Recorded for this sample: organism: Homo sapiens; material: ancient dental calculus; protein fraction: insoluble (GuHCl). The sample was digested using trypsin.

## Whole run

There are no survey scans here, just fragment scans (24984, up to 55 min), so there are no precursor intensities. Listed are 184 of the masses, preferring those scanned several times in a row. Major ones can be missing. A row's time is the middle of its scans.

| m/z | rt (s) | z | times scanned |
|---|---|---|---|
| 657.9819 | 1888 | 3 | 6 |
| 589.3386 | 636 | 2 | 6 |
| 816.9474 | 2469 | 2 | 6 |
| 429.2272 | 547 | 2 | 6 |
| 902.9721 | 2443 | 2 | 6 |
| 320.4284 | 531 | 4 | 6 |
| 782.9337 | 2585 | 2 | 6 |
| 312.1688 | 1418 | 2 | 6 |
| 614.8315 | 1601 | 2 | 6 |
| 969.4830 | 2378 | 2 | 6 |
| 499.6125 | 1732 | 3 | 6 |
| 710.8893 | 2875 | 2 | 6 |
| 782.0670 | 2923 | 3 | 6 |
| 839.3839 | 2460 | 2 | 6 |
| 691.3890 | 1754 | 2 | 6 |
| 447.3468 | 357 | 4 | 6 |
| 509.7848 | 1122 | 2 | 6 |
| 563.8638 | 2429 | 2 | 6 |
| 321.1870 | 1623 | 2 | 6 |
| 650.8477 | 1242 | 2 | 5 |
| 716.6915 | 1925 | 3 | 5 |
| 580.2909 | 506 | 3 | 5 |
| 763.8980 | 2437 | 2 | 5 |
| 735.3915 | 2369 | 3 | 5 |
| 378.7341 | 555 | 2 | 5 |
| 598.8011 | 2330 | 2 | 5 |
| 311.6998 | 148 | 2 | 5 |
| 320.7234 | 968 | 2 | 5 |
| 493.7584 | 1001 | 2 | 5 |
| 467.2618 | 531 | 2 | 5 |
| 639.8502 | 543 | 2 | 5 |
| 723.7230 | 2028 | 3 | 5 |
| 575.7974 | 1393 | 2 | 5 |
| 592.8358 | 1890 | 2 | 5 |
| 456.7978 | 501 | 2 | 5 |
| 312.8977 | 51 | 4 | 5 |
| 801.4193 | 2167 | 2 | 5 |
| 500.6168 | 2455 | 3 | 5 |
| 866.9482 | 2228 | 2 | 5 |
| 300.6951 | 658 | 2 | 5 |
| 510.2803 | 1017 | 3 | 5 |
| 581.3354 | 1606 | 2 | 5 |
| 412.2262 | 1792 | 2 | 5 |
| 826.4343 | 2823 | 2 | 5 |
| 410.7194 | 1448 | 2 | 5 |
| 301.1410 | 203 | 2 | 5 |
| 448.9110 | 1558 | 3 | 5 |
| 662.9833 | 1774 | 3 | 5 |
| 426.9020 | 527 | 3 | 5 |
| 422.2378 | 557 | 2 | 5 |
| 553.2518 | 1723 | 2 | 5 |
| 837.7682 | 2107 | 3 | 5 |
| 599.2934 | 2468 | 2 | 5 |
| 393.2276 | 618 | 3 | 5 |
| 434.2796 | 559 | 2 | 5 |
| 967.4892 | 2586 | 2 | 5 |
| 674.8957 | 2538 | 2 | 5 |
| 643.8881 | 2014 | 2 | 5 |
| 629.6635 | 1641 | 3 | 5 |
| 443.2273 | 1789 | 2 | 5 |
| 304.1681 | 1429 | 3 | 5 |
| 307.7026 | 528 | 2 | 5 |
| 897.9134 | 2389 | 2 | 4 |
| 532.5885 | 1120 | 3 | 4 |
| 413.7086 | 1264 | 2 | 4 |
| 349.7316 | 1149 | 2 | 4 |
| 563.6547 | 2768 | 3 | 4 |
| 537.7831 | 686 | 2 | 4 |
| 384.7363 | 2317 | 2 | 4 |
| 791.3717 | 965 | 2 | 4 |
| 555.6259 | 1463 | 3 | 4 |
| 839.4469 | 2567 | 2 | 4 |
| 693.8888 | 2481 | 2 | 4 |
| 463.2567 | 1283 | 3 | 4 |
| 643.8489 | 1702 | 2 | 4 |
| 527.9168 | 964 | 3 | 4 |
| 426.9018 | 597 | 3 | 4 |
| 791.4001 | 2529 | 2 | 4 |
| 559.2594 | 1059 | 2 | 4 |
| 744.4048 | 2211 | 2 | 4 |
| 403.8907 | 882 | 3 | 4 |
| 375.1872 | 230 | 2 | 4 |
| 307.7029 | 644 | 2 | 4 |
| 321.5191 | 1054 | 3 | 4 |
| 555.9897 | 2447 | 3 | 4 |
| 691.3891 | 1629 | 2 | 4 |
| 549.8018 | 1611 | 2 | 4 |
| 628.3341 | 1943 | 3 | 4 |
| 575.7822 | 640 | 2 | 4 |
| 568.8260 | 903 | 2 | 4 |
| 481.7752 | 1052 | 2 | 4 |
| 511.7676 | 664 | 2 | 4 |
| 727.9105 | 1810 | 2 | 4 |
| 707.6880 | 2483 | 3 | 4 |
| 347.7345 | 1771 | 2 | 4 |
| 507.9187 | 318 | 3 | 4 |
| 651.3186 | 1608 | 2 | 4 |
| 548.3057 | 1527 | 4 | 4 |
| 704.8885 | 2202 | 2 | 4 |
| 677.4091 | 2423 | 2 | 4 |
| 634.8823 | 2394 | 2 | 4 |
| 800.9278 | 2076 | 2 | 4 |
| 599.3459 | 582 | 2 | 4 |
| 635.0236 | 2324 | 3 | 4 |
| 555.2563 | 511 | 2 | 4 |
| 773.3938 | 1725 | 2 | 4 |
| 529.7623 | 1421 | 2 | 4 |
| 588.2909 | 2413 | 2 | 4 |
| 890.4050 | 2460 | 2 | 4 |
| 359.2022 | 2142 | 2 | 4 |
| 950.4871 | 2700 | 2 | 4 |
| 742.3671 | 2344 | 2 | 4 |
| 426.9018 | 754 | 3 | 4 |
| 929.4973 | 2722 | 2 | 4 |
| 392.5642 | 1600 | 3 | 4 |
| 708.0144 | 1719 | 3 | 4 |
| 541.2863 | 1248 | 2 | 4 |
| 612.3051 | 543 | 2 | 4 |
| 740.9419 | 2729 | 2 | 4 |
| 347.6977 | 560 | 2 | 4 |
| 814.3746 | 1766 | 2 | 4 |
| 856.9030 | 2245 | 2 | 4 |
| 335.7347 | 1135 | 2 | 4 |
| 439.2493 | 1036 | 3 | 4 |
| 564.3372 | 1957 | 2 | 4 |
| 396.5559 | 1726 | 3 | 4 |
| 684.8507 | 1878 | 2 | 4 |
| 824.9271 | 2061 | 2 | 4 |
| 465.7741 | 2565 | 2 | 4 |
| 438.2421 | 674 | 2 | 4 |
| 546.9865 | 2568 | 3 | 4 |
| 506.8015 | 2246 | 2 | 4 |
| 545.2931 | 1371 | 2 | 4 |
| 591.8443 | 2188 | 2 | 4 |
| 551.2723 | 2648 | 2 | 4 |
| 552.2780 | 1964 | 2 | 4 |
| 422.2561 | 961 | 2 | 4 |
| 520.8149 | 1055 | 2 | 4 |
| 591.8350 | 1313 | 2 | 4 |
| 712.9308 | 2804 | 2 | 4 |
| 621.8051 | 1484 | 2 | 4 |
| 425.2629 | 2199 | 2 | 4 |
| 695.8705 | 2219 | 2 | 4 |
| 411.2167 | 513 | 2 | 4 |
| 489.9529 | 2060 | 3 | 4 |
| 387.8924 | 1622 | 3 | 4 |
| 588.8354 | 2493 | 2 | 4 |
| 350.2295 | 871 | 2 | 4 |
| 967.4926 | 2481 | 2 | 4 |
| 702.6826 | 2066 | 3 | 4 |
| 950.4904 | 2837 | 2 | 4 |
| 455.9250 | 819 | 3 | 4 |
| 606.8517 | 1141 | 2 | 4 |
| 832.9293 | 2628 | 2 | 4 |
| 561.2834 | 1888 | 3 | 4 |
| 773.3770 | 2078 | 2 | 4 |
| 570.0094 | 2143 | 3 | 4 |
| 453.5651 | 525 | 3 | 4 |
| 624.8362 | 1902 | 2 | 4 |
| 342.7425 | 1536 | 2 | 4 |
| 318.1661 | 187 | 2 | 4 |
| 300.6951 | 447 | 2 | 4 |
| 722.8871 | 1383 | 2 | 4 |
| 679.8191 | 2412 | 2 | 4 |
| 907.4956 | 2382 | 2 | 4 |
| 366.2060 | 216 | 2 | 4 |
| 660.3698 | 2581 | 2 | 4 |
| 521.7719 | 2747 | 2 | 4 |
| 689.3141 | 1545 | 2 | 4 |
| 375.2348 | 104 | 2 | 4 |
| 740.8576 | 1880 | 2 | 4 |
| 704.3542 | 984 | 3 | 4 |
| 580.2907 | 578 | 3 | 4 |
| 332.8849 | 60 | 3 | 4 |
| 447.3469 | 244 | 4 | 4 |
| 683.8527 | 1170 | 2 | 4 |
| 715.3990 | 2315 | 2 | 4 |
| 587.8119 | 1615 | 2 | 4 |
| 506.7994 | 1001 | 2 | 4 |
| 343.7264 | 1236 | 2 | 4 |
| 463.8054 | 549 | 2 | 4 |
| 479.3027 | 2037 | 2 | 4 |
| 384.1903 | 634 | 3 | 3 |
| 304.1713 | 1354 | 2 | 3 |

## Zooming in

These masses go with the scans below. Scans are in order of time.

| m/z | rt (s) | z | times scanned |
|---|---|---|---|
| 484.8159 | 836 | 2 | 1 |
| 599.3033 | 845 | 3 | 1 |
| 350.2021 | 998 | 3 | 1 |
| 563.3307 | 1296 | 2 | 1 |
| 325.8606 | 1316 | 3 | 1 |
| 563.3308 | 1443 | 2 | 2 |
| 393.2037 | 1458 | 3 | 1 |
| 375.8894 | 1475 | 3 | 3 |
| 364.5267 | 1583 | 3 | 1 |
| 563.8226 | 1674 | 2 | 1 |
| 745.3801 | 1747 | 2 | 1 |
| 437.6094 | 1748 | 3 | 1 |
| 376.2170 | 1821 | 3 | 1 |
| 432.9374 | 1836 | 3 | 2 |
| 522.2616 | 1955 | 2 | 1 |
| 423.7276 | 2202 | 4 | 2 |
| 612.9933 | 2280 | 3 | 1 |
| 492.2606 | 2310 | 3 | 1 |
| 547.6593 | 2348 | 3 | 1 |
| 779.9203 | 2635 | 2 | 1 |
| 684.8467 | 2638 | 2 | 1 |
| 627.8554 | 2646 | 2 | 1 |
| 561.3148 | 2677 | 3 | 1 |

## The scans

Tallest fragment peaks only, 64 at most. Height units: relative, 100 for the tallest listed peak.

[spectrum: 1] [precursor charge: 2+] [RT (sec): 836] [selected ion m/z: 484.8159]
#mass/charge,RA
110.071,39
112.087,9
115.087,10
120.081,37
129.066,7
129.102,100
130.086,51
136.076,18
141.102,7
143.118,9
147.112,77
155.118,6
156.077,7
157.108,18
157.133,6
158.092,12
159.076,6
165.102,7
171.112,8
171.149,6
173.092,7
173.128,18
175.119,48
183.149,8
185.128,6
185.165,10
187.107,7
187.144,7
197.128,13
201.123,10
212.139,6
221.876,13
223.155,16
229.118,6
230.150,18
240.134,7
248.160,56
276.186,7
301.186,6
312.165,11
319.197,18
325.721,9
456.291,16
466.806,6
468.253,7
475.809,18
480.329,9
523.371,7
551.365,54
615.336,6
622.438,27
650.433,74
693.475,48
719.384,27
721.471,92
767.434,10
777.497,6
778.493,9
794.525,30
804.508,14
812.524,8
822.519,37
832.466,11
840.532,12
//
Peak annotations: 147.11 y1 +K; 248.16 y2 +T; 319.20 y3 +A; 812.52 y8; 480.33 b4; 551.37 b5 +A; 276.19 b5++; 650.43 b6 +V; 325.72 b6++; 721.47 b7 +A; 822.52 b8 +T; 129.10 y1-H2O; 130.09 y1-NH3; 230.15 y2-H2O; 301.19 y3-H2O; 201.12 y4-NH3++; 804.51 b8-H2O; 523.37 a5; 622.44 a6; 693.48 a7; 794.53 a8; 475.81 precursor-H2O++; 143.12 int. AV-CO; 157.13 int. IA-CO; 171.11 int. AV; 173.09 int. AT; 185.13 int. IA; 112.09 immonium R-NH3
Proposed sequence: RPIIAVATK - 0.99

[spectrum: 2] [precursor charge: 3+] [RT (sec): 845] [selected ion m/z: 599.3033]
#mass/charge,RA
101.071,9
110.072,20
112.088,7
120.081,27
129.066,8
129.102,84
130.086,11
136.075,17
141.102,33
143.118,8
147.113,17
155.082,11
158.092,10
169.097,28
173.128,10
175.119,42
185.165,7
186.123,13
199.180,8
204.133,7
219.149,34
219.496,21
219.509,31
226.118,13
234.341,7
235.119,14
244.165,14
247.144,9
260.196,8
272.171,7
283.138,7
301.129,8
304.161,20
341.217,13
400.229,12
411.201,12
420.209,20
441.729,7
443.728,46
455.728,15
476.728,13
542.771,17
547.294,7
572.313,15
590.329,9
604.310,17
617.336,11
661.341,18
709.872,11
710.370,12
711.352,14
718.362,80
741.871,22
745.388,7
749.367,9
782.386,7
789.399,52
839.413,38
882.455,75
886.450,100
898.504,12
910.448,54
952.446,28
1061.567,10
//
Peak annotations: 175.12 y1 +R; 400.23 y4 +GPA; 547.29 y5 +F; 661.34 y7 +GG; 718.36 y8 +G; 789.40 y9 +A; 886.45 y10 +P; 443.73 y10++; 158.09 b3++ +GTR; 711.35 b9; 782.39 b10 +A; 839.41 b11 +G; 420.21 b11++; 910.45 b12 +A; 455.73 b12++; 411.20 b11-H2O++; 882.46 a12; 101.07 int. GA-CO; 129.07 int. GA; 141.10 int. AP-CO; 155.08 int. PG; 169.10 int. AP; 226.12 int. PGA; 283.14 int. PGAG; 112.09 immonium R-NH3; 120.08 immonium F
Proposed sequence: GTRPGAGGGAGAPAGGGFGPAR - 0.99

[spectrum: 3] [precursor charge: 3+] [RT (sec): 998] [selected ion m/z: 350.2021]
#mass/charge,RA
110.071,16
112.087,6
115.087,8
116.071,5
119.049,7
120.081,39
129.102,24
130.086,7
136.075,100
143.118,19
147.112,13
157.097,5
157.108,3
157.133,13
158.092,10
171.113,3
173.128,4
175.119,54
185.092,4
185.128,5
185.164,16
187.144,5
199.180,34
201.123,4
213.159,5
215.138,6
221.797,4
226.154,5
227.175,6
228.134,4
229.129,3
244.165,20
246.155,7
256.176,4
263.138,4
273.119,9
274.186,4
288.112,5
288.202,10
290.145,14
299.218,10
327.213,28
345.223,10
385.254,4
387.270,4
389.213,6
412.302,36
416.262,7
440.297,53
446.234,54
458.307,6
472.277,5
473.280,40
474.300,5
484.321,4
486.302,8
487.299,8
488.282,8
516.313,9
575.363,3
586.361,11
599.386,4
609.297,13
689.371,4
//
Peak annotations: 175.12 y1 +R; 290.15 y2 +D; 389.21 y3 +V; 446.23 y4 +G; 609.30 y5 +Y; 256.18 b2 +RV; 327.21 b3 +A; 440.30 b4 +L; 157.11 y1-H2O; 158.09 y1-NH3; 273.12 y2-NH3; 120.08 b2-NH3++; 299.22 a3; 412.30 a4; 129.10 int. GV-CO; 143.12 int. VA-CO; 157.10 int. GV; 157.13 int. AL-CO; 171.11 int. VA; 185.13 int. AL; 112.09 immonium R-NH3; 136.08 immonium Y
Proposed sequence: RVALYGVDR - 0.99

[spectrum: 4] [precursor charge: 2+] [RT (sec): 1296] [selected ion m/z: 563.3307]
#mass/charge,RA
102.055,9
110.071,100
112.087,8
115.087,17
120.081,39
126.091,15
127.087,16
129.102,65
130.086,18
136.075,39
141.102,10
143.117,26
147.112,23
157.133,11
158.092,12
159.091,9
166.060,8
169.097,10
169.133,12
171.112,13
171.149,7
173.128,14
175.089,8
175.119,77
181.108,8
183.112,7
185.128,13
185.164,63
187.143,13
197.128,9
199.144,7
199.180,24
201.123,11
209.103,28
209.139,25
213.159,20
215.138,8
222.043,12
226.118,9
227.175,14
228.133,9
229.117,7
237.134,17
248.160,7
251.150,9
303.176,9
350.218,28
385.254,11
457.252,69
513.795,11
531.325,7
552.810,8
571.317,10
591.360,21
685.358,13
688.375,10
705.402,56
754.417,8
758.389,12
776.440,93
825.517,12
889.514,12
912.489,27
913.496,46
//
Peak annotations: 175.12 y1 +R; 591.36 y5; 705.40 y6 +N; 776.44 y7 +A; 913.50 y8 +H; 457.25 y8++; 513.80 y9++ +L; 213.16 b2 +VL; 350.22 b3 +H; 158.09 y1-NH3; 688.38 y6-NH3; 185.16 a2; 143.12 int. GI-CO; 171.11 int. GI; 181.11 int. HA-CO; 209.10 int. HA; 251.15 int. LH; 110.07 immonium H; 112.09 immonium R-NH3; 120.08 immonium F
Proposed sequence: VLHANFGIVR - 0.99

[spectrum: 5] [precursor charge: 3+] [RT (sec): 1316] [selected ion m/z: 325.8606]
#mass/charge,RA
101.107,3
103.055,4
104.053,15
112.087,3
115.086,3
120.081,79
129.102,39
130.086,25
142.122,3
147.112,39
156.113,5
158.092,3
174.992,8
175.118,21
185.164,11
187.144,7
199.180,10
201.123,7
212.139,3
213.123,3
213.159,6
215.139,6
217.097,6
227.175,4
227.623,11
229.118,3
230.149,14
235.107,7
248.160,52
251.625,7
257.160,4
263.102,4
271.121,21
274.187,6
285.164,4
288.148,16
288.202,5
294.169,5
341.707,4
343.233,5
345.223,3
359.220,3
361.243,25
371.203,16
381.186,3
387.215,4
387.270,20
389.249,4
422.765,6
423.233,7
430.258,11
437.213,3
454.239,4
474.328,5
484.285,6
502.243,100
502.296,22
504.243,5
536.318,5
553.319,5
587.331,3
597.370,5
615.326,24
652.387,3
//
Peak annotations: 147.11 y1 +K; 248.16 y2 +T; 361.24 y3 +L; 474.33 y4 +L; 422.77 y7++ +RVD; 288.15 b2 +MR; 387.22 b3 +V; 502.24 b4 +D; 251.63 b4++; 615.33 b5 +L; 129.10 y1-H2O; 130.09 y1-NH3; 230.15 y2-H2O; 343.23 y3-H2O; 271.12 b2-NH3; 359.22 a3; 587.33 a5; 187.14 int. LT-CO; 199.18 int. LL-CO; 201.12 int. DL-CO; 215.14 int. LT; 227.18 int. LL; 229.12 int. DL; 371.20 int. RVD; 484.29 int. RVDL; 101.11 immonium K; 104.05 immonium M; 112.09 immonium R-NH3
Proposed sequence: MRVDLLTK - 0.99

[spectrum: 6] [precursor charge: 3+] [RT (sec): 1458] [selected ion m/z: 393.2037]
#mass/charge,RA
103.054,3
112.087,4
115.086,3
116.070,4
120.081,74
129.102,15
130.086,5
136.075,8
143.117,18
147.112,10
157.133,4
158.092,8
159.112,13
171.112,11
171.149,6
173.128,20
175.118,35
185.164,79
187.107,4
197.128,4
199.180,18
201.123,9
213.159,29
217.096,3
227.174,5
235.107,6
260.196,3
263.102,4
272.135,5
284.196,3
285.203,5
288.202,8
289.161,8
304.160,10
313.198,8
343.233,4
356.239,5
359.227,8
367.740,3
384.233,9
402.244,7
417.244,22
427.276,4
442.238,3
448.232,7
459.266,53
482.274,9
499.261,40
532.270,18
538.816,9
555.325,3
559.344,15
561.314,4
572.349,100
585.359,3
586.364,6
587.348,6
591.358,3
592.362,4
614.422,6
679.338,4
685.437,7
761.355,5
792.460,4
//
Peak annotations: 175.12 y1 +R; 304.16 y2 +E; 417.24 y3 +L; 532.27 y4 +D; 679.34 y5 +F; 313.20 b3 +RGV; 384.23 b4 +A; 499.26 b5 +D; 761.36 b7 +FD; 158.09 y1-NH3; 285.20 a3; 356.24 a4; 112.09 immonium R-NH3; 120.08 immonium F
Proposed sequence: RGVADFDLER - 0.99

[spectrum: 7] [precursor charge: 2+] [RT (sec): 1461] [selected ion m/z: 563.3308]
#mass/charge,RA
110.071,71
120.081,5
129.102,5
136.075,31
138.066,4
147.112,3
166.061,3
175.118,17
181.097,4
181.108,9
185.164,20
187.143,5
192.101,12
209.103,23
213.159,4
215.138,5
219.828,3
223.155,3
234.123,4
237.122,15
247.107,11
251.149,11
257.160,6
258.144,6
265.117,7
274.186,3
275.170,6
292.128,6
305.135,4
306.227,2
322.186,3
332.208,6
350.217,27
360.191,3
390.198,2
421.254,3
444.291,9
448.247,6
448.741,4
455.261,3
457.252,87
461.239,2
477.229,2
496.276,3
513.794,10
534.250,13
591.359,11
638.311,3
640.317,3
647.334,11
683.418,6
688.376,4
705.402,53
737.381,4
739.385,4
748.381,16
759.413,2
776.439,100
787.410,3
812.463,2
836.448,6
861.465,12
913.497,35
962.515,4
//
Same precursor as scan 4, but 3 min later. The peaks in common include scan 4's b3, y1, y5, y6, y7, y8, y8++ and y9++.
Peak annotations: 175.12 y1 +R; 274.19 y2 +V; 444.29 y4 +GI; 591.36 y5 +F; 705.40 y6 +N; 776.44 y7 +A; 913.50 y8 +H; 457.25 y8++; 513.79 y9++ +L; 213.16 b2 +VL; 350.22 b3 +H; 421.25 b4 +A; 739.39 b7 +NFG; 257.16 y2-NH3; 688.38 y6-NH3; 759.41 y7-NH3; 448.74 y8-NH3++; 332.21 b3-H2O; 185.16 a2; 181.11 int. HA-CO; 209.10 int. HA; 223.16 int. LH-CO; 251.15 int. LH; 322.19 int. LHA; 110.07 immonium H; 120.08 immonium F
Proposed sequence: VLHANFGIVR - 0.99

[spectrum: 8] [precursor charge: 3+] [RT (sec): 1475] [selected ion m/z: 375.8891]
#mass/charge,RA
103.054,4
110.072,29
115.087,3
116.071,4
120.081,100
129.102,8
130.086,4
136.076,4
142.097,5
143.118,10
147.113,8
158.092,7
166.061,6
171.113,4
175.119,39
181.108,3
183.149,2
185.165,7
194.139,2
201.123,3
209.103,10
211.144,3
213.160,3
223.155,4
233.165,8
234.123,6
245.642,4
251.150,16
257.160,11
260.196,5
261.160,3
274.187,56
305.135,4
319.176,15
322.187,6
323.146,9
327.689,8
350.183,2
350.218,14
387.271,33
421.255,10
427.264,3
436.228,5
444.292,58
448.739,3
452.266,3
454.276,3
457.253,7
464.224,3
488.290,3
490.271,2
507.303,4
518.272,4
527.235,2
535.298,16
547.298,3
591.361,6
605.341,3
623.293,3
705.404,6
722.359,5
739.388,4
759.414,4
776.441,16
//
Same neutral mass as scan 4, at another charge, but 3 min later. Recurring here: scan 4's b2, b3, y1, y5, y6, y7 and y8++.
Peak annotations: 175.12 y1 +R; 274.19 y2 +V; 387.27 y3 +I; 194.14 y3++; 444.29 y4 +G; 591.36 y5 +F; 705.40 y6 +N; 776.44 y7 +A; 457.25 y8++ +H; 213.16 b2 +VL; 350.22 b3 +H; 421.26 b4 +A; 535.30 b5 +N; 739.39 b7 +FG; 158.09 y1-NH3; 257.16 y2-NH3; 427.26 y4-NH3; 759.41 y7-NH3; 448.74 y8-NH3++; 518.27 b5-NH3; 722.36 b7-NH3; 185.17 a2; 507.30 a5; 143.12 int. GI-CO; 171.11 int. GI; 181.11 int. HA-CO; 209.10 int. HA; 223.16 int. LH-CO; 251.15 int. LH; 322.19 int. LHA; 323.15 int. HAN; 436.23 int. LHAN; 110.07 immonium H; 120.08 immonium F
Proposed sequence: VLHANFGIVR - 0.99

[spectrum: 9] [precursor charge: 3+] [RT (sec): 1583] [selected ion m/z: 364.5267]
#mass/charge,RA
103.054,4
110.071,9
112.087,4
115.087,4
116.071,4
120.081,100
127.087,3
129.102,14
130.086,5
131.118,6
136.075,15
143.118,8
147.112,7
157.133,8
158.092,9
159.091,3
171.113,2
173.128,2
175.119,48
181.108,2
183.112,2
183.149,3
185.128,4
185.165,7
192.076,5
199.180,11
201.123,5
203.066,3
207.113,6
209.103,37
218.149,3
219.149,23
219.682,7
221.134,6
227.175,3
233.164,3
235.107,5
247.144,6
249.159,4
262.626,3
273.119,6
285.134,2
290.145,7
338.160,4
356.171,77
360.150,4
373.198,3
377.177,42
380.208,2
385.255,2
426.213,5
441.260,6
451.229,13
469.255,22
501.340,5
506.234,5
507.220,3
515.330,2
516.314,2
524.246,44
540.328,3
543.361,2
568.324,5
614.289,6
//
Peak annotations: 175.12 y1 +R; 290.15 y2 +D; 377.18 y3 +S; 524.25 y4 +F; 262.63 y4++; 209.10 b2 +AH; 356.17 b3 +F; 469.26 b4 +I; 568.32 b5 +V; 158.09 y1-NH3; 273.12 y2-NH3; 360.15 y3-NH3; 506.23 y4-H2O; 507.22 y4-NH3; 338.16 b3-H2O; 181.11 a2; 441.26 a4; 540.33 a5; 203.07 int. SD; 207.11 int. FS-CO; 219.15 int. VF-CO; 235.11 int. FS; 247.14 int. VF; 285.13 int. HF; 110.07 immonium H; 112.09 immonium R-NH3; 120.08 immonium F
Proposed sequence: AHFIVFSDR - 0.99

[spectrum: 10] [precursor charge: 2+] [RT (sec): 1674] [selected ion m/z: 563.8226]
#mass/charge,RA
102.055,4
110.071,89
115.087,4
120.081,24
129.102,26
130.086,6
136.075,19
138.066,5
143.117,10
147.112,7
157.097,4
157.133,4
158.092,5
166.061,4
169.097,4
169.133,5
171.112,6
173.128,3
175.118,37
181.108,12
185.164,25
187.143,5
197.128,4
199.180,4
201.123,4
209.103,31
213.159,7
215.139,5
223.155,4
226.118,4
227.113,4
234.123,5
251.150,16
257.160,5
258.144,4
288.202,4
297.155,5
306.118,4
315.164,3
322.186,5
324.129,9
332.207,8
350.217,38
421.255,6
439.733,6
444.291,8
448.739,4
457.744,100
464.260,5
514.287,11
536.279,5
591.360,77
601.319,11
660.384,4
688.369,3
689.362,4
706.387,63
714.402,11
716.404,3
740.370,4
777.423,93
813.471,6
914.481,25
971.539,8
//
Compared with scan 7, the neutral mass is about 0.98 Da heavier. Recurring here: scan 7's b2, b3, b4, y1, y4 and y5. Moved by the same mass, divided by the ion's charge: scan 7's b7 to 740.37, y6 to 706.39, y7 to 777.42, y8 to 914.48, y8++ to 457.74.
Peak annotations: 175.12 y1 +R; 444.29 y4 +GIV; 591.36 y5 +F; 706.39 y6 +N(deam); 777.42 y7 +A; 914.48 y8 +H; 457.74 y8++; 514.29 y9++ +L; 213.16 b2 +VL; 350.22 b3 +H; 421.26 b4 +A; 536.28 b5 +N(deam); 740.37 b7 +FG; 158.09 y1-NH3; 257.16 y2-NH3; 689.36 y6-NH3; 332.21 b3-H2O; 185.16 a2; 143.12 int. GI-CO; 171.11 int. GI; 181.11 int. HA-CO; 209.10 int. HA; 223.16 int. LH-CO; 251.15 int. LH; 322.19 int. LHA; 324.13 int. HAN(deam); 110.07 immonium H; 120.08 immonium F
Proposed sequence: VLHAN(deam)FGIVR - 0.99

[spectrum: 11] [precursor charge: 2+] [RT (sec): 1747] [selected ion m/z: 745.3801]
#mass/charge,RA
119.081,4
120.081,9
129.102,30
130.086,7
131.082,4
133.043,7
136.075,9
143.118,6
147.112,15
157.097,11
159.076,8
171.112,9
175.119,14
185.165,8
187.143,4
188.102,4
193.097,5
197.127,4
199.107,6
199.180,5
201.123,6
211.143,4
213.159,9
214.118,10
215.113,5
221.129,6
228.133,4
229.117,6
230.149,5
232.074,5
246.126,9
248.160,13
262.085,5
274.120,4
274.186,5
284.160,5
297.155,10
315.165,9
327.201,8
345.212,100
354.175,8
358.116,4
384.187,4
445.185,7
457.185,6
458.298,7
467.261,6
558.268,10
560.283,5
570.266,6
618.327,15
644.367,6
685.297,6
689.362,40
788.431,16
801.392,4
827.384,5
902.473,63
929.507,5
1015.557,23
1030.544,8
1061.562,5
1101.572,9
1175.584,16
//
Peak annotations: 147.11 y1 +K; 248.16 y2 +T; 345.21 y3 +P; 458.30 y4 +I; 618.33 y5 +C(cam); 689.36 y6 +A; 788.43 y7 +V; 902.47 y8 +N; 1015.56 y9 +I; 1175.58 y10 +C(cam); 157.10 b2 +VG; 214.12 b3 +G; 315.17 b4 +T; 801.39 b8; 130.09 y1-NH3; 230.15 y2-H2O; 327.20 y3-H2O; 297.16 b4-H2O; 457.19 b5-H2O; 570.27 b6-H2O; 685.30 b7-NH3; 129.10 a2; 131.08 int. GT-CO; 143.12 int. VA-CO; 159.08 int. GT; 171.11 int. VA; 199.11 int. PT; 211.14 int. IP; 228.13 int. IN; 232.07 int. AC(cam); 246.13 int. C(cam)I-CO; 262.09 int. TC(cam); 274.12 int. C(cam)I; 445.19 int. NVAC(cam); 133.04 immonium C(cam)
Proposed sequence: VGGTC(cam)INVAC(cam)IPTK - 0.99

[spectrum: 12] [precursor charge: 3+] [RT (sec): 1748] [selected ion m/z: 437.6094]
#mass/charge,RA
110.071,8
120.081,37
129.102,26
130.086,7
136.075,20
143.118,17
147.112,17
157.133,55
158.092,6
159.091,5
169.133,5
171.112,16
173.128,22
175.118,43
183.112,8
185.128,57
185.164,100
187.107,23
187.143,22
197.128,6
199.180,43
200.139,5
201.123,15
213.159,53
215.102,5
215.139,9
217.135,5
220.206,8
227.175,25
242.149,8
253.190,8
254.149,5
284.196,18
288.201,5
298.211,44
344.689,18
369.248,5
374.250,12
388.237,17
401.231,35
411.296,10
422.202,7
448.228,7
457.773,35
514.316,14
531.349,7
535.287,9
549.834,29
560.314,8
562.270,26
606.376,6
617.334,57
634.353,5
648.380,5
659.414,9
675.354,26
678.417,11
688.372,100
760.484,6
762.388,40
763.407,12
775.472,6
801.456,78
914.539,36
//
Peak annotations: 175.12 y1 +R; 374.25 y3 +GK(me); 560.31 y5 +GE; 617.33 y6 +G; 688.37 y7 +A; 344.69 y7++; 801.46 y8 +L; 401.23 y8++; 914.54 y9 +I; 457.77 y9++; 514.32 y10++ +I; 549.83 y11++ +A; 606.38 y12++ +L; 213.16 b2 +VL; 284.20 b3 +A; 158.09 y1-NH3; 185.16 a2; 157.13 int. LA-CO; 185.13 int. LA; 199.18 int. II-CO; 200.14 int. GK(me); 227.18 int. II; 242.15 int. LAG; 298.21 int. LAI; 411.30 int. LAII
Proposed sequence: VLAIILAGGEGK(me)R - 0.85

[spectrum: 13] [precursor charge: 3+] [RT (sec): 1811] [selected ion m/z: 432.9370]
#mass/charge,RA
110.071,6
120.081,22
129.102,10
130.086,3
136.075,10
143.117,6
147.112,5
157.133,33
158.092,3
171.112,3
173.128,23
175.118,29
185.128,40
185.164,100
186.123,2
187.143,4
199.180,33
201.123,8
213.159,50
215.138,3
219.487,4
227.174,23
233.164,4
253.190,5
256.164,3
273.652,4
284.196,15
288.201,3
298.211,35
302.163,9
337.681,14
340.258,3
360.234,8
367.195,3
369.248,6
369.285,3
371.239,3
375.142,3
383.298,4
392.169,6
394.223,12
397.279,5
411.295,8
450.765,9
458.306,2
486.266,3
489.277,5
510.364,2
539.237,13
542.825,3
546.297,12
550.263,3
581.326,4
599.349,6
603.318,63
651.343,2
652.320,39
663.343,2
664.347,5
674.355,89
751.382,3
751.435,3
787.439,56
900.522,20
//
Against scan 12, this peptide measures about 14.02 Da lighter. Shared peaks include that scan's b2, b3 and y1. Moved by the same mass, divided by the ion's charge: scan 12's y3 to 360.23, y5 to 546.30, y6 to 603.32, y7 to 674.36, y7++ to 337.68.
Peak annotations: 175.12 y1 +R; 360.23 y3 +GK; 489.28 y4 +E; 546.30 y5 +G; 273.65 y5++; 603.32 y6 +G; 302.16 y6++; 674.36 y7 +A; 337.68 y7++; 787.44 y8 +L; 394.22 y8++; 900.52 y9 +I; 450.77 y9++; 542.83 y11++ +AI; 213.16 b2 +VL; 284.20 b3 +A; 397.28 b4 +I; 510.36 b5 +I; 158.09 y1-NH3; 185.16 a2; 369.29 a4; 157.13 int. LA-CO; 185.13 int. LA; 186.12 int. GK; 199.18 int. II-CO; 227.17 int. II; 298.21 int. LAI; 340.26 int. IIL; 411.30 int. LAII
Proposed sequence: VLAIILAGGEGKR - 0.99

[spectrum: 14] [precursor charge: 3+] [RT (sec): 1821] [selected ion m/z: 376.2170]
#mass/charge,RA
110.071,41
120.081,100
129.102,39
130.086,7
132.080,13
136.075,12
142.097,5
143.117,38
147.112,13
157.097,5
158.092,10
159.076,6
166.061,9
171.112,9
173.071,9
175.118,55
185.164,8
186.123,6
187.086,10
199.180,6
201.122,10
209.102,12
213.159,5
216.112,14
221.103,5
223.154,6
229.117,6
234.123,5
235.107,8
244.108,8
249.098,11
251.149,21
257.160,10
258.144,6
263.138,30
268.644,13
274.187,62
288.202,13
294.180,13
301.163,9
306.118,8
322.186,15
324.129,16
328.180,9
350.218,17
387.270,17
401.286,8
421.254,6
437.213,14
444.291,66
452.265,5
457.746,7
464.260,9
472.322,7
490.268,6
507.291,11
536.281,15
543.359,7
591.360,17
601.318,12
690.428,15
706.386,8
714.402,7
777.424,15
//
The same neutral mass as scan 10, at another charge, but 2 min later. Shared peaks include that scan's b4, b5, y1, y4, y5, y6, y7 and y8++.
Peak annotations: 175.12 y1 +R; 274.19 y2 +V; 387.27 y3 +I; 444.29 y4 +G; 591.36 y5 +F; 706.39 y6 +N(deam); 777.42 y7 +A; 457.75 y8++ +H; 213.16 b2 +VL; 350.22 b3 +H; 421.25 b4 +A; 536.28 b5 +N(deam); 268.64 b5++; 158.09 y1-NH3; 257.16 y2-NH3; 185.16 a2; 143.12 int. GI-CO; 171.11 int. GI; 209.10 int. HA; 223.15 int. LH-CO; 251.15 int. LH; 322.19 int. LHA; 324.13 int. HAN(deam); 437.21 int. LHAN(deam); 110.07 immonium H; 120.08 immonium F
Proposed sequence: VLHAN(deam)FGIVR - 0.99

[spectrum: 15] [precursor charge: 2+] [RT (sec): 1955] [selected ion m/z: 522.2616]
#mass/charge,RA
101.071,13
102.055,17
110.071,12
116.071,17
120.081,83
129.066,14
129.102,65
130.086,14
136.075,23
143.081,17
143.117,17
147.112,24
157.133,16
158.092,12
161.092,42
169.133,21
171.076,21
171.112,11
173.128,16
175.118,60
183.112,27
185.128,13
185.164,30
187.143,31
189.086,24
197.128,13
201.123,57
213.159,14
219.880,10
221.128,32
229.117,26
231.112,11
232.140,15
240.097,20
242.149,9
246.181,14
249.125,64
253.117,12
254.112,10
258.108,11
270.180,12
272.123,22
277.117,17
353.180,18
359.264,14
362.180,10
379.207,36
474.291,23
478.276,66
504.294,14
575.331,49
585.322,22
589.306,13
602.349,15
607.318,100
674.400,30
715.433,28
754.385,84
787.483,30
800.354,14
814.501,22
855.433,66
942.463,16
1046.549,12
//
Peak annotations: 175.12 y1 +R; 232.14 y2 +G; 379.21 y3 +F; 478.28 y4 +V; 607.32 y5 +E; 754.39 y6 +F; 855.43 y7 +T; 942.46 y8 +S; 189.09 b2 +TS; 158.09 y1-NH3; 362.18 y3-NH3; 589.31 y5-H2O; 171.08 b2-H2O; 272.12 b3-H2O; 161.09 a2; 102.06 immonium E; 120.08 immonium F
Proposed sequence: TSTFEVFGR - 0.99

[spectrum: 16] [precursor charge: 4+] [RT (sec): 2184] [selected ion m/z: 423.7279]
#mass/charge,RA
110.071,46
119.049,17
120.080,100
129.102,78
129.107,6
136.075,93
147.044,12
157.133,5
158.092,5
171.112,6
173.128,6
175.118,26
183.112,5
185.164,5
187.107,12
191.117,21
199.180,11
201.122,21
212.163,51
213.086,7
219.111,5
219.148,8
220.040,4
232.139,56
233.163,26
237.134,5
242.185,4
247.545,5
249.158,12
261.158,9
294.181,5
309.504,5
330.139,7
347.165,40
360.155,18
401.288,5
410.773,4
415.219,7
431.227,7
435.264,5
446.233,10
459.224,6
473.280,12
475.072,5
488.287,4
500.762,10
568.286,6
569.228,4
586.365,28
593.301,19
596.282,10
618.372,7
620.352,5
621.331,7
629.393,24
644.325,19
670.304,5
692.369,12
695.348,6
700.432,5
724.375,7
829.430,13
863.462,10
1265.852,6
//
Peak annotations: 175.12 y1 +R; 232.14 y2 +G; 347.17 y3 +D; 446.23 y4 +V; 593.30 y5 +F; 692.37 y6 +V; 829.43 y7 +H; 415.22 y7++; 644.33 y11++; 863.46 b7; 500.76 b8++ +H; 158.09 y1-NH3; 330.14 y3-NH3; 249.16 a2; 213.09 int. PD; 237.13 int. VH; 242.19 int. IK; 360.16 int. PDF; 459.22 int. PDFV; 596.28 int. PDFVH; 695.35 int. PDFVHV; 110.07 immonium H; 120.08 immonium F; 136.08 immonium Y
Proposed sequence: YIKPDFVHVFVDGR - 0.99

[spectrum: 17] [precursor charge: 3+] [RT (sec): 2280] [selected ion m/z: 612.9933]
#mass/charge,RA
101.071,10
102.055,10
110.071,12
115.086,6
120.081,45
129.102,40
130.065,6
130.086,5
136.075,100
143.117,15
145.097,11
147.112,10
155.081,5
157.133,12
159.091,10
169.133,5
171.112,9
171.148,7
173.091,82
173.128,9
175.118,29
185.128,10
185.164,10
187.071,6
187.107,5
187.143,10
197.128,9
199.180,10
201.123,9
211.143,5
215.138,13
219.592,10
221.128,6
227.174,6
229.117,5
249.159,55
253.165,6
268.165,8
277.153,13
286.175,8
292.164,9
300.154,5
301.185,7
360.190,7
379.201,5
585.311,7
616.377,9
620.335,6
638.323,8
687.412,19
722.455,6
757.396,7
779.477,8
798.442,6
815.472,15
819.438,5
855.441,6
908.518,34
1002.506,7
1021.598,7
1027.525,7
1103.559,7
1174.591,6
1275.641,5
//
Peak annotations: 173.09 y2 +PG; 301.19 y3 +K; 620.34 y6 +GVY; 757.40 y7 +H; 379.20 y7++; 1027.53 y10 +GNV; 1174.59 y11 +F; 1275.64 y12 +T; 638.32 y12++; 277.15 b2 +YL; 155.08 y2-H2O; 360.19 b3-H2O; 249.16 a2; 157.13 int. AL-CO; 185.13 int. AL; 187.14 int. LT-CO; 197.13 int. LT-H2O; 215.14 int. LT; 268.17 int. LTA-H2O; 286.18 int. LTA; 292.16 int. YK; 110.07 immonium H; 120.08 immonium F; 136.08 immonium Y
Proposed sequence: YLTALTFGNVHGVYKPG - 0.99

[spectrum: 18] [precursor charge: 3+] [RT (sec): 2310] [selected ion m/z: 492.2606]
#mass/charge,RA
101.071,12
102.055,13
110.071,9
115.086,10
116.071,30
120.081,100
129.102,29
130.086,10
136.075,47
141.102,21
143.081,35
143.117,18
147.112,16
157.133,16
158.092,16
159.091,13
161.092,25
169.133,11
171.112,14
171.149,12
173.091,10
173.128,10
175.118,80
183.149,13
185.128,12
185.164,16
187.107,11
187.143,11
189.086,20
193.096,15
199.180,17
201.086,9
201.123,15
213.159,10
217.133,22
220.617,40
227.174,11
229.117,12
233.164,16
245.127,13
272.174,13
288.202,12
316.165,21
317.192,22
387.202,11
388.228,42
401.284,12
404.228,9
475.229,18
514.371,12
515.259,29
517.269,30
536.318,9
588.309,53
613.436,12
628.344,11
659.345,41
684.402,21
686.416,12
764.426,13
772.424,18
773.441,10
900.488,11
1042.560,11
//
Peak annotations: 175.12 y1 +R; 317.19 y3 +AA; 388.23 y4 +A; 517.27 y5 +E; 588.31 y6 +A; 659.35 y7 +A; 772.42 y8 +L; 900.49 y9 +Q; 1042.56 y11 +AA; 189.09 b2 +ST; 158.09 y1-NH3; 161.09 a2; 316.17 int. PFA; 387.20 int. PFAA; 515.26 int. PFAAQ; 628.34 int. PFAAQL; 101.07 immonium Q; 102.06 immonium E; 120.08 immonium F
Proposed sequence: STPFAAQLAAEAAAR - 0.99

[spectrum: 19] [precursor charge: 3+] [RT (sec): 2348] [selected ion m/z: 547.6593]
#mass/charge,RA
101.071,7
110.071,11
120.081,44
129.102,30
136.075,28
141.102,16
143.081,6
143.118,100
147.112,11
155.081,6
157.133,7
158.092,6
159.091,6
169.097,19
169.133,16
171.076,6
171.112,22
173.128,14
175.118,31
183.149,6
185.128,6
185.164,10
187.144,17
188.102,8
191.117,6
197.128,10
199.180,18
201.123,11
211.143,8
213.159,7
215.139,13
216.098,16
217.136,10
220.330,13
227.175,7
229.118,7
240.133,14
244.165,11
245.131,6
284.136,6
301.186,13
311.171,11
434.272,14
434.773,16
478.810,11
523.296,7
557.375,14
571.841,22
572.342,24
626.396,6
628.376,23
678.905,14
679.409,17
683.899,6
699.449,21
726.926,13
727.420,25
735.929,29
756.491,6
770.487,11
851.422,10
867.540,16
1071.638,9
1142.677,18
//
Peak annotations: 147.11 y1 +K; 244.17 y2 +P; 301.19 y3 +G; 756.49 y7; 478.81 y9++ +TV; 1071.64 y10 +D; 1142.68 y11 +A; 571.84 y11++; 628.38 y12++ +L; 678.91 y13++ +T; 735.93 y14++ +N; 171.11 b2 +GL; 129.10 y1-H2O; 726.93 y14-H2O++; 727.42 y14-NH3++; 143.12 a2; 572.34 y11++ isotope; 679.41 y13++ isotope
Proposed sequence: GLNTLADTVK(me)VTLGPK - 0.85

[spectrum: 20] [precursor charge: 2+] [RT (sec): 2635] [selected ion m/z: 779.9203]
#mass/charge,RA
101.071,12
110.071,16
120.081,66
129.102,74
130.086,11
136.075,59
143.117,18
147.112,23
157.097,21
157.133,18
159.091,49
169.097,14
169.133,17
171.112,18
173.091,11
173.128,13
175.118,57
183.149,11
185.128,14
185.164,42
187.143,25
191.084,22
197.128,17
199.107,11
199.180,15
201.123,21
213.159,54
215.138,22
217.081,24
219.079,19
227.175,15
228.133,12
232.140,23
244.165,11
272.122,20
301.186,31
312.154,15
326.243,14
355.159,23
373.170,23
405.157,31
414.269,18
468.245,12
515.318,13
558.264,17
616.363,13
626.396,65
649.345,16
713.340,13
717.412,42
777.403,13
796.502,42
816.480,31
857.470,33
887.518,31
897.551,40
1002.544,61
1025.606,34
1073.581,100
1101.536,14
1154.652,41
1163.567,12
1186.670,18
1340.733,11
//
Peak annotations: 147.11 y1 +K; 244.17 y2 +P; 301.19 y3 +G; 414.27 y4 +L; 515.32 y5 +T; 616.36 y6 +T; 717.41 y7 +T; 816.48 y8 +V; 887.52 y9 +A; 1002.54 y10 +D; 1073.58 y11 +A; 1186.67 y12 +L; 157.10 b2 +GV; 272.12 b3 +N(deam); 373.17 b4 +T; 130.09 y1-NH3; 355.16 b4-H2O; 468.25 b5-H2O; 129.10 a2
Proposed sequence: GVN(deam)TLADAVTTTLGPK - 0.99

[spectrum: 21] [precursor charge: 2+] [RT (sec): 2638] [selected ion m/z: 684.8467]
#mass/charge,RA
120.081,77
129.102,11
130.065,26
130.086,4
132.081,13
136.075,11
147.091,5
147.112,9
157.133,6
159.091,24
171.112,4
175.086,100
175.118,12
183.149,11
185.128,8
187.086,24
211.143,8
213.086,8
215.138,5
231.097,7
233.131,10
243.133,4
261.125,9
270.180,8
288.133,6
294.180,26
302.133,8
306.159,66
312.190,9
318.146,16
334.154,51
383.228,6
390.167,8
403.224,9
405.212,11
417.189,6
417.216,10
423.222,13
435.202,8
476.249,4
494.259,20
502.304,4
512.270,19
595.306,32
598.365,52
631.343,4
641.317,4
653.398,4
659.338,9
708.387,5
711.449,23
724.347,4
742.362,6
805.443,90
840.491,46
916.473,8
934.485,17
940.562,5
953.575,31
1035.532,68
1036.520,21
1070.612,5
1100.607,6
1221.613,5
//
Peak annotations: 147.11 y1 +K; 294.18 y2 +F; 423.22 y3 +E; 494.26 y4 +A; 595.31 y5 +T; 708.39 y6 +I; 805.44 y7 +P; 403.22 y7++; 934.49 y8 +E; 1035.53 y9 +T; 1221.61 y10 +W; 334.15 b2 +FW; 435.20 b3 +T; 129.10 y1-H2O; 130.09 y1-NH3; 405.21 y3-H2O; 476.25 y4-H2O; 916.47 y8-H2O; 417.19 b3-H2O; 306.16 a2; 183.15 int. PI-CO; 211.14 int. PI; 213.09 int. TE-H2O; 215.14 int. IT; 231.10 int. TE; 288.13 int. WT; 302.13 int. TAE; 312.19 int. PIT; 383.23 int. PITA; 512.27 int. PITAE; 659.34 int. PITAEF; 120.08 immonium F; 159.09 immonium W
Proposed sequence: FWTEPITAEFK - 0.99

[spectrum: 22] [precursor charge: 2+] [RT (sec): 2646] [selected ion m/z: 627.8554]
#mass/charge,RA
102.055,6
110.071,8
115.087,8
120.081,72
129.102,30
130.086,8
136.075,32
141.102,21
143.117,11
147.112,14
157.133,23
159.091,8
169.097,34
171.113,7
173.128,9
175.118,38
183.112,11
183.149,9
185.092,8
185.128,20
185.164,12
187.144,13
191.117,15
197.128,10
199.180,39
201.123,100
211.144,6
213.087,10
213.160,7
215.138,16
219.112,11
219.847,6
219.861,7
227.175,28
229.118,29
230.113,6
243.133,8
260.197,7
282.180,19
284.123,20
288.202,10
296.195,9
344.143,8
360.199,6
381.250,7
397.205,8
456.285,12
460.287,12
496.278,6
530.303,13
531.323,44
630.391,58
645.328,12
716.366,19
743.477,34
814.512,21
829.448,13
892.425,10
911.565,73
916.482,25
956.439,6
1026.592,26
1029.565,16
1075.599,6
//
Peak annotations: 175.12 y1 +R; 288.20 y2 +L; 460.29 y4 +TA; 531.32 y5 +A; 630.39 y6 +V; 743.48 y7 +L; 814.51 y8 +A; 911.57 y9 +P; 456.29 y9++; 1026.59 y10 +D; 229.12 b2 +DI; 344.14 b3 +D; 201.12 a2; 282.18 int. PAL; 284.12 int. DPA; 381.25 int. PALV; 397.21 int. IDPA
Proposed sequence: DIDPALVATALR - 0.99

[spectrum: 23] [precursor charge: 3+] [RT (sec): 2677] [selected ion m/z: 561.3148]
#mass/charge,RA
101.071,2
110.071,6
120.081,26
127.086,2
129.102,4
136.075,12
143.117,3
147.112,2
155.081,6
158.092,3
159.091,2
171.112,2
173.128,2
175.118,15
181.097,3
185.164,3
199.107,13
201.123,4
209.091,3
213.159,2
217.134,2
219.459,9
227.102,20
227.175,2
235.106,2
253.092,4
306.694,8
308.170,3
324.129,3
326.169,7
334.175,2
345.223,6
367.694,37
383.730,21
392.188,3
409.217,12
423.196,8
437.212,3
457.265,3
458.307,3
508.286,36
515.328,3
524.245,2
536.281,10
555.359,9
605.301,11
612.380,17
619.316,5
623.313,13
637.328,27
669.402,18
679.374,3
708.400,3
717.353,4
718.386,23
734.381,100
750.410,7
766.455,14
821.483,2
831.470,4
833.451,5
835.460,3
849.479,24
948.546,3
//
Peak annotations: 175.12 y1 +R; 409.22 y3 +FS; 524.25 y4 +D; 637.33 y5 +L; 734.38 y6 +P; 367.69 y6++; 158.09 y1-NH3; 392.19 y3-NH3; 619.32 y5-H2O; 717.35 y6-NH3; 326.17 int. PLD; 110.07 immonium H; 120.08 immonium F
Proposed sequence: HRVGIVVGEPLDFSR picked at isotope +1 - 0.65

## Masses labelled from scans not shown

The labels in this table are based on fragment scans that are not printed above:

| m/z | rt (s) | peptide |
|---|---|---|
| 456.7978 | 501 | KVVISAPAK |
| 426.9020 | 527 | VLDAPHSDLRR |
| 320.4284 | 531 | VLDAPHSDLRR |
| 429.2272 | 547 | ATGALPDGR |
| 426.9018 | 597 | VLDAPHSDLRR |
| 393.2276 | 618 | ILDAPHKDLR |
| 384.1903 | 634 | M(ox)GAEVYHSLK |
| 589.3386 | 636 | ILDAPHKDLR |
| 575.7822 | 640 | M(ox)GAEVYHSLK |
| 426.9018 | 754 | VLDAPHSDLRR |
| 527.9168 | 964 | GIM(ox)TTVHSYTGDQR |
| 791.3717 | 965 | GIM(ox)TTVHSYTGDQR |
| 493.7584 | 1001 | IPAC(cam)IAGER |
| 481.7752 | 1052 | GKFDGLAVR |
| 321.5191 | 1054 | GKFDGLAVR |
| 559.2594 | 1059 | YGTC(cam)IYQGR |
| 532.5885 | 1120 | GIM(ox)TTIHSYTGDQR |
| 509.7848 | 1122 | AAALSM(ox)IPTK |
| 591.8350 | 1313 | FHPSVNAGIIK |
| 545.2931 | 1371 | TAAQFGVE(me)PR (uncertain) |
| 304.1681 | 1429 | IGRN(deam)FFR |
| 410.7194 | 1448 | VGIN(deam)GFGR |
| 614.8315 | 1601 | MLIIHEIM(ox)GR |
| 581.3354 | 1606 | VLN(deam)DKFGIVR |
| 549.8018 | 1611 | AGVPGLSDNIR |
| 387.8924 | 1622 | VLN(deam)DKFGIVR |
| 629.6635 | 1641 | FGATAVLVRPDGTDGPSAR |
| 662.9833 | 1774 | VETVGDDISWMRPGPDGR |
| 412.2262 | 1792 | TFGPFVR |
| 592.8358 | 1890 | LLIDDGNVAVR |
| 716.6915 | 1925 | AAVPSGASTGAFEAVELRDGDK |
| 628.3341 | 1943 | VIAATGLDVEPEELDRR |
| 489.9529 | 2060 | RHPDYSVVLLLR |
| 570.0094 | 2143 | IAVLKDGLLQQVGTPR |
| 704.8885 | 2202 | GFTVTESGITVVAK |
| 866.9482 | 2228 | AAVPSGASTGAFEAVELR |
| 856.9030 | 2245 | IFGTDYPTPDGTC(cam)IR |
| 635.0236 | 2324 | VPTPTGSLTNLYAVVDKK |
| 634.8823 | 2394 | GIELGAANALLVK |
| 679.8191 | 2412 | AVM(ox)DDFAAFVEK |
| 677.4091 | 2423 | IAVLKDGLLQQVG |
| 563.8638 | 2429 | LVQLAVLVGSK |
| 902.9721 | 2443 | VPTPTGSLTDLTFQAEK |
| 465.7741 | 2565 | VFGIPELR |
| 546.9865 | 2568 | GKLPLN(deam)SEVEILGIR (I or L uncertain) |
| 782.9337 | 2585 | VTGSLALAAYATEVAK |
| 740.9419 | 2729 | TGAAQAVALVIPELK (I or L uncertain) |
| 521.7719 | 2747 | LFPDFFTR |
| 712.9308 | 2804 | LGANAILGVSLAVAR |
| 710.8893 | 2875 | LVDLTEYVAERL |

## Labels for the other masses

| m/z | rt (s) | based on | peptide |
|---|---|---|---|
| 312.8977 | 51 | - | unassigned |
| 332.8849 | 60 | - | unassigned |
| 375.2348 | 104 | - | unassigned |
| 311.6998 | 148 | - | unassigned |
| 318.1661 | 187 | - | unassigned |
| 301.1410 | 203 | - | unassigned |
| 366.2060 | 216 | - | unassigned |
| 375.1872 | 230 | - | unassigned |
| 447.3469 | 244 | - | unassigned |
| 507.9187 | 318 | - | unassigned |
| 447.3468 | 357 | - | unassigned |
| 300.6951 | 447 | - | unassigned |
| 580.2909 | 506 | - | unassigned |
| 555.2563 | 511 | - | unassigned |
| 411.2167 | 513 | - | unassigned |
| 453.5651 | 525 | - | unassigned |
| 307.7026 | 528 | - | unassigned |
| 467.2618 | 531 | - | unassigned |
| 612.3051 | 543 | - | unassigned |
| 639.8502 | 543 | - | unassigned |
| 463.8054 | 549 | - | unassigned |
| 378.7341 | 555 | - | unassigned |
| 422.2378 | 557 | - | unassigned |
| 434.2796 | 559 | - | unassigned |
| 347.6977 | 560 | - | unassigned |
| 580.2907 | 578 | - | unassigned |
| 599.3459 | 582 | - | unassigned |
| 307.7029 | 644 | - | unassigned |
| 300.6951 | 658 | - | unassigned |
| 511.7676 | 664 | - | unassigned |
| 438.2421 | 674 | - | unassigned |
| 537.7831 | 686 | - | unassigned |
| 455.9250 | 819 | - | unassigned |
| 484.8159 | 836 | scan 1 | RPIIAVATK |
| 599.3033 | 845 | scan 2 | GTRPGAGGGAGAPAGGGFGPAR |
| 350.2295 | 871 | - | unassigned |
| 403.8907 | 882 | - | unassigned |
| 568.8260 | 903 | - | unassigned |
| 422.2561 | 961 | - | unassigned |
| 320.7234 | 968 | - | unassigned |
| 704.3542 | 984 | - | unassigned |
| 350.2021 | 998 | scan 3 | RVALYGVDR |
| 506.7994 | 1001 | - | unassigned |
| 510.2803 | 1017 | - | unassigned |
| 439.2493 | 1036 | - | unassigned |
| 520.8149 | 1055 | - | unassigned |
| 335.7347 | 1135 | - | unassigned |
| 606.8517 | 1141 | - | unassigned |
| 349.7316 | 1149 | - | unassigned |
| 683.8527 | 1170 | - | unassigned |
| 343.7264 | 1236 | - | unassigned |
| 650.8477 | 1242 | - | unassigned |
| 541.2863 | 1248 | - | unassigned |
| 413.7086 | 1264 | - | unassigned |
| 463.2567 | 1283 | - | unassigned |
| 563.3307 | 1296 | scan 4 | VLHANFGIVR |
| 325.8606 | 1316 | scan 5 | MRVDLLTK |
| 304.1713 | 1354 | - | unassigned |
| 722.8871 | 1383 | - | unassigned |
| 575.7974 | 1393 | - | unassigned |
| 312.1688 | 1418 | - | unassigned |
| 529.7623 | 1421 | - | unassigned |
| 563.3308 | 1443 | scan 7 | VLHANFGIVR |
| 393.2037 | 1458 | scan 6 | RGVADFDLER |
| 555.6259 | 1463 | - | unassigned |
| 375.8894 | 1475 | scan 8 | VLHANFGIVR |
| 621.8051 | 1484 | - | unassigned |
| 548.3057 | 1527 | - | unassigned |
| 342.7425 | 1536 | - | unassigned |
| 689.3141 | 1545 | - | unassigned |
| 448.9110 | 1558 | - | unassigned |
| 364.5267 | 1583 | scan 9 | AHFIVFSDR |
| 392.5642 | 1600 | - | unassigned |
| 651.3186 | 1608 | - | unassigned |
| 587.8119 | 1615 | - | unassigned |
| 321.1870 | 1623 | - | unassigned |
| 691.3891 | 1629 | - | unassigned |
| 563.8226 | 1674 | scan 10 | VLHAN(deam)FGIVR |
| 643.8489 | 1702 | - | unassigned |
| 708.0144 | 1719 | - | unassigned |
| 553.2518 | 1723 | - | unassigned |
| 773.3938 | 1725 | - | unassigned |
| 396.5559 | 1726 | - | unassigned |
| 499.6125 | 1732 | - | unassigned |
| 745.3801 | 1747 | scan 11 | VGGTC(cam)INVAC(cam)IPTK |
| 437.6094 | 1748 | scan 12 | VLAIILAGGEGK(me)R |
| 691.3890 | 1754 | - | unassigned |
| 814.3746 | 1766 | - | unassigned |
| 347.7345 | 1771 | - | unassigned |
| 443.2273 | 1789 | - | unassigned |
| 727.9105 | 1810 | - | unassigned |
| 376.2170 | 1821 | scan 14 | VLHAN(deam)FGIVR |
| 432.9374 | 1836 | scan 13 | VLAIILAGGEGKR |
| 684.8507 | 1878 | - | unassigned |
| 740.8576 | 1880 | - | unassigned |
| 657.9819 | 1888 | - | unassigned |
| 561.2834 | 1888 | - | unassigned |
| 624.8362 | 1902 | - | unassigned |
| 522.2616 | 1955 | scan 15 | TSTFEVFGR |
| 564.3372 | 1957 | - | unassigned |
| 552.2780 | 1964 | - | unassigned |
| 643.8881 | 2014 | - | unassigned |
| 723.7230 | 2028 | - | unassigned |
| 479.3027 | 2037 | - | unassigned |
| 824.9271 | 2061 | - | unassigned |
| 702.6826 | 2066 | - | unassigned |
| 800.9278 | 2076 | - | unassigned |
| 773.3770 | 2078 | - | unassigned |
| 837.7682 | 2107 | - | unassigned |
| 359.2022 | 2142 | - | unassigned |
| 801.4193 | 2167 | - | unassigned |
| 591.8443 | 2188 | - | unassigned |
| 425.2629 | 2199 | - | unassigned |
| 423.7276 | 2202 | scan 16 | YIKPDFVHVFVDGR |
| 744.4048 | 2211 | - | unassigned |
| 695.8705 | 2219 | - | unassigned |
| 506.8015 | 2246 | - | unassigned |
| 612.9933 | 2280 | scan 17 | YLTALTFGNVHGVYKPG |
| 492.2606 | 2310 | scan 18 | STPFAAQLAAEAAAR |
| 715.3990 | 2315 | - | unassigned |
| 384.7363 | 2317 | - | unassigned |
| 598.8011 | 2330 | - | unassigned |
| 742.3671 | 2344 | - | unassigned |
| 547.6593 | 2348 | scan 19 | GLNTLADTVK(me)VTLGPK |
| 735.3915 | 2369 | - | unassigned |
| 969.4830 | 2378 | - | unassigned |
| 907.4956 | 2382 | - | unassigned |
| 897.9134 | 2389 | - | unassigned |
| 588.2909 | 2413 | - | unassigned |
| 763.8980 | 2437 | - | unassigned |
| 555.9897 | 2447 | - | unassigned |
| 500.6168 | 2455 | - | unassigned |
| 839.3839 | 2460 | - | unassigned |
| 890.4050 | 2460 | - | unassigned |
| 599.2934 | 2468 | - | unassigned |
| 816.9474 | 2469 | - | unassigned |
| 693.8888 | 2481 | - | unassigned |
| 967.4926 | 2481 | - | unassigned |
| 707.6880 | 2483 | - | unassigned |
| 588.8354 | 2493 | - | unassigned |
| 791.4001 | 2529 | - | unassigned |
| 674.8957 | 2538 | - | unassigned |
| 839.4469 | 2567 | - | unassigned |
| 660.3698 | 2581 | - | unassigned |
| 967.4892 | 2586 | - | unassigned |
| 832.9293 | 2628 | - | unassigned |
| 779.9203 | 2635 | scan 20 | GVN(deam)TLADAVTTTLGPK |
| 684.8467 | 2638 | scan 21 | FWTEPITAEFK |
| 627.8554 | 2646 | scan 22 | DIDPALVATALR |
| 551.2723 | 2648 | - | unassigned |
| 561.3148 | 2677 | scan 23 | HRVGIVVGEPLDFSR picked at isotope +1 (uncertain) |
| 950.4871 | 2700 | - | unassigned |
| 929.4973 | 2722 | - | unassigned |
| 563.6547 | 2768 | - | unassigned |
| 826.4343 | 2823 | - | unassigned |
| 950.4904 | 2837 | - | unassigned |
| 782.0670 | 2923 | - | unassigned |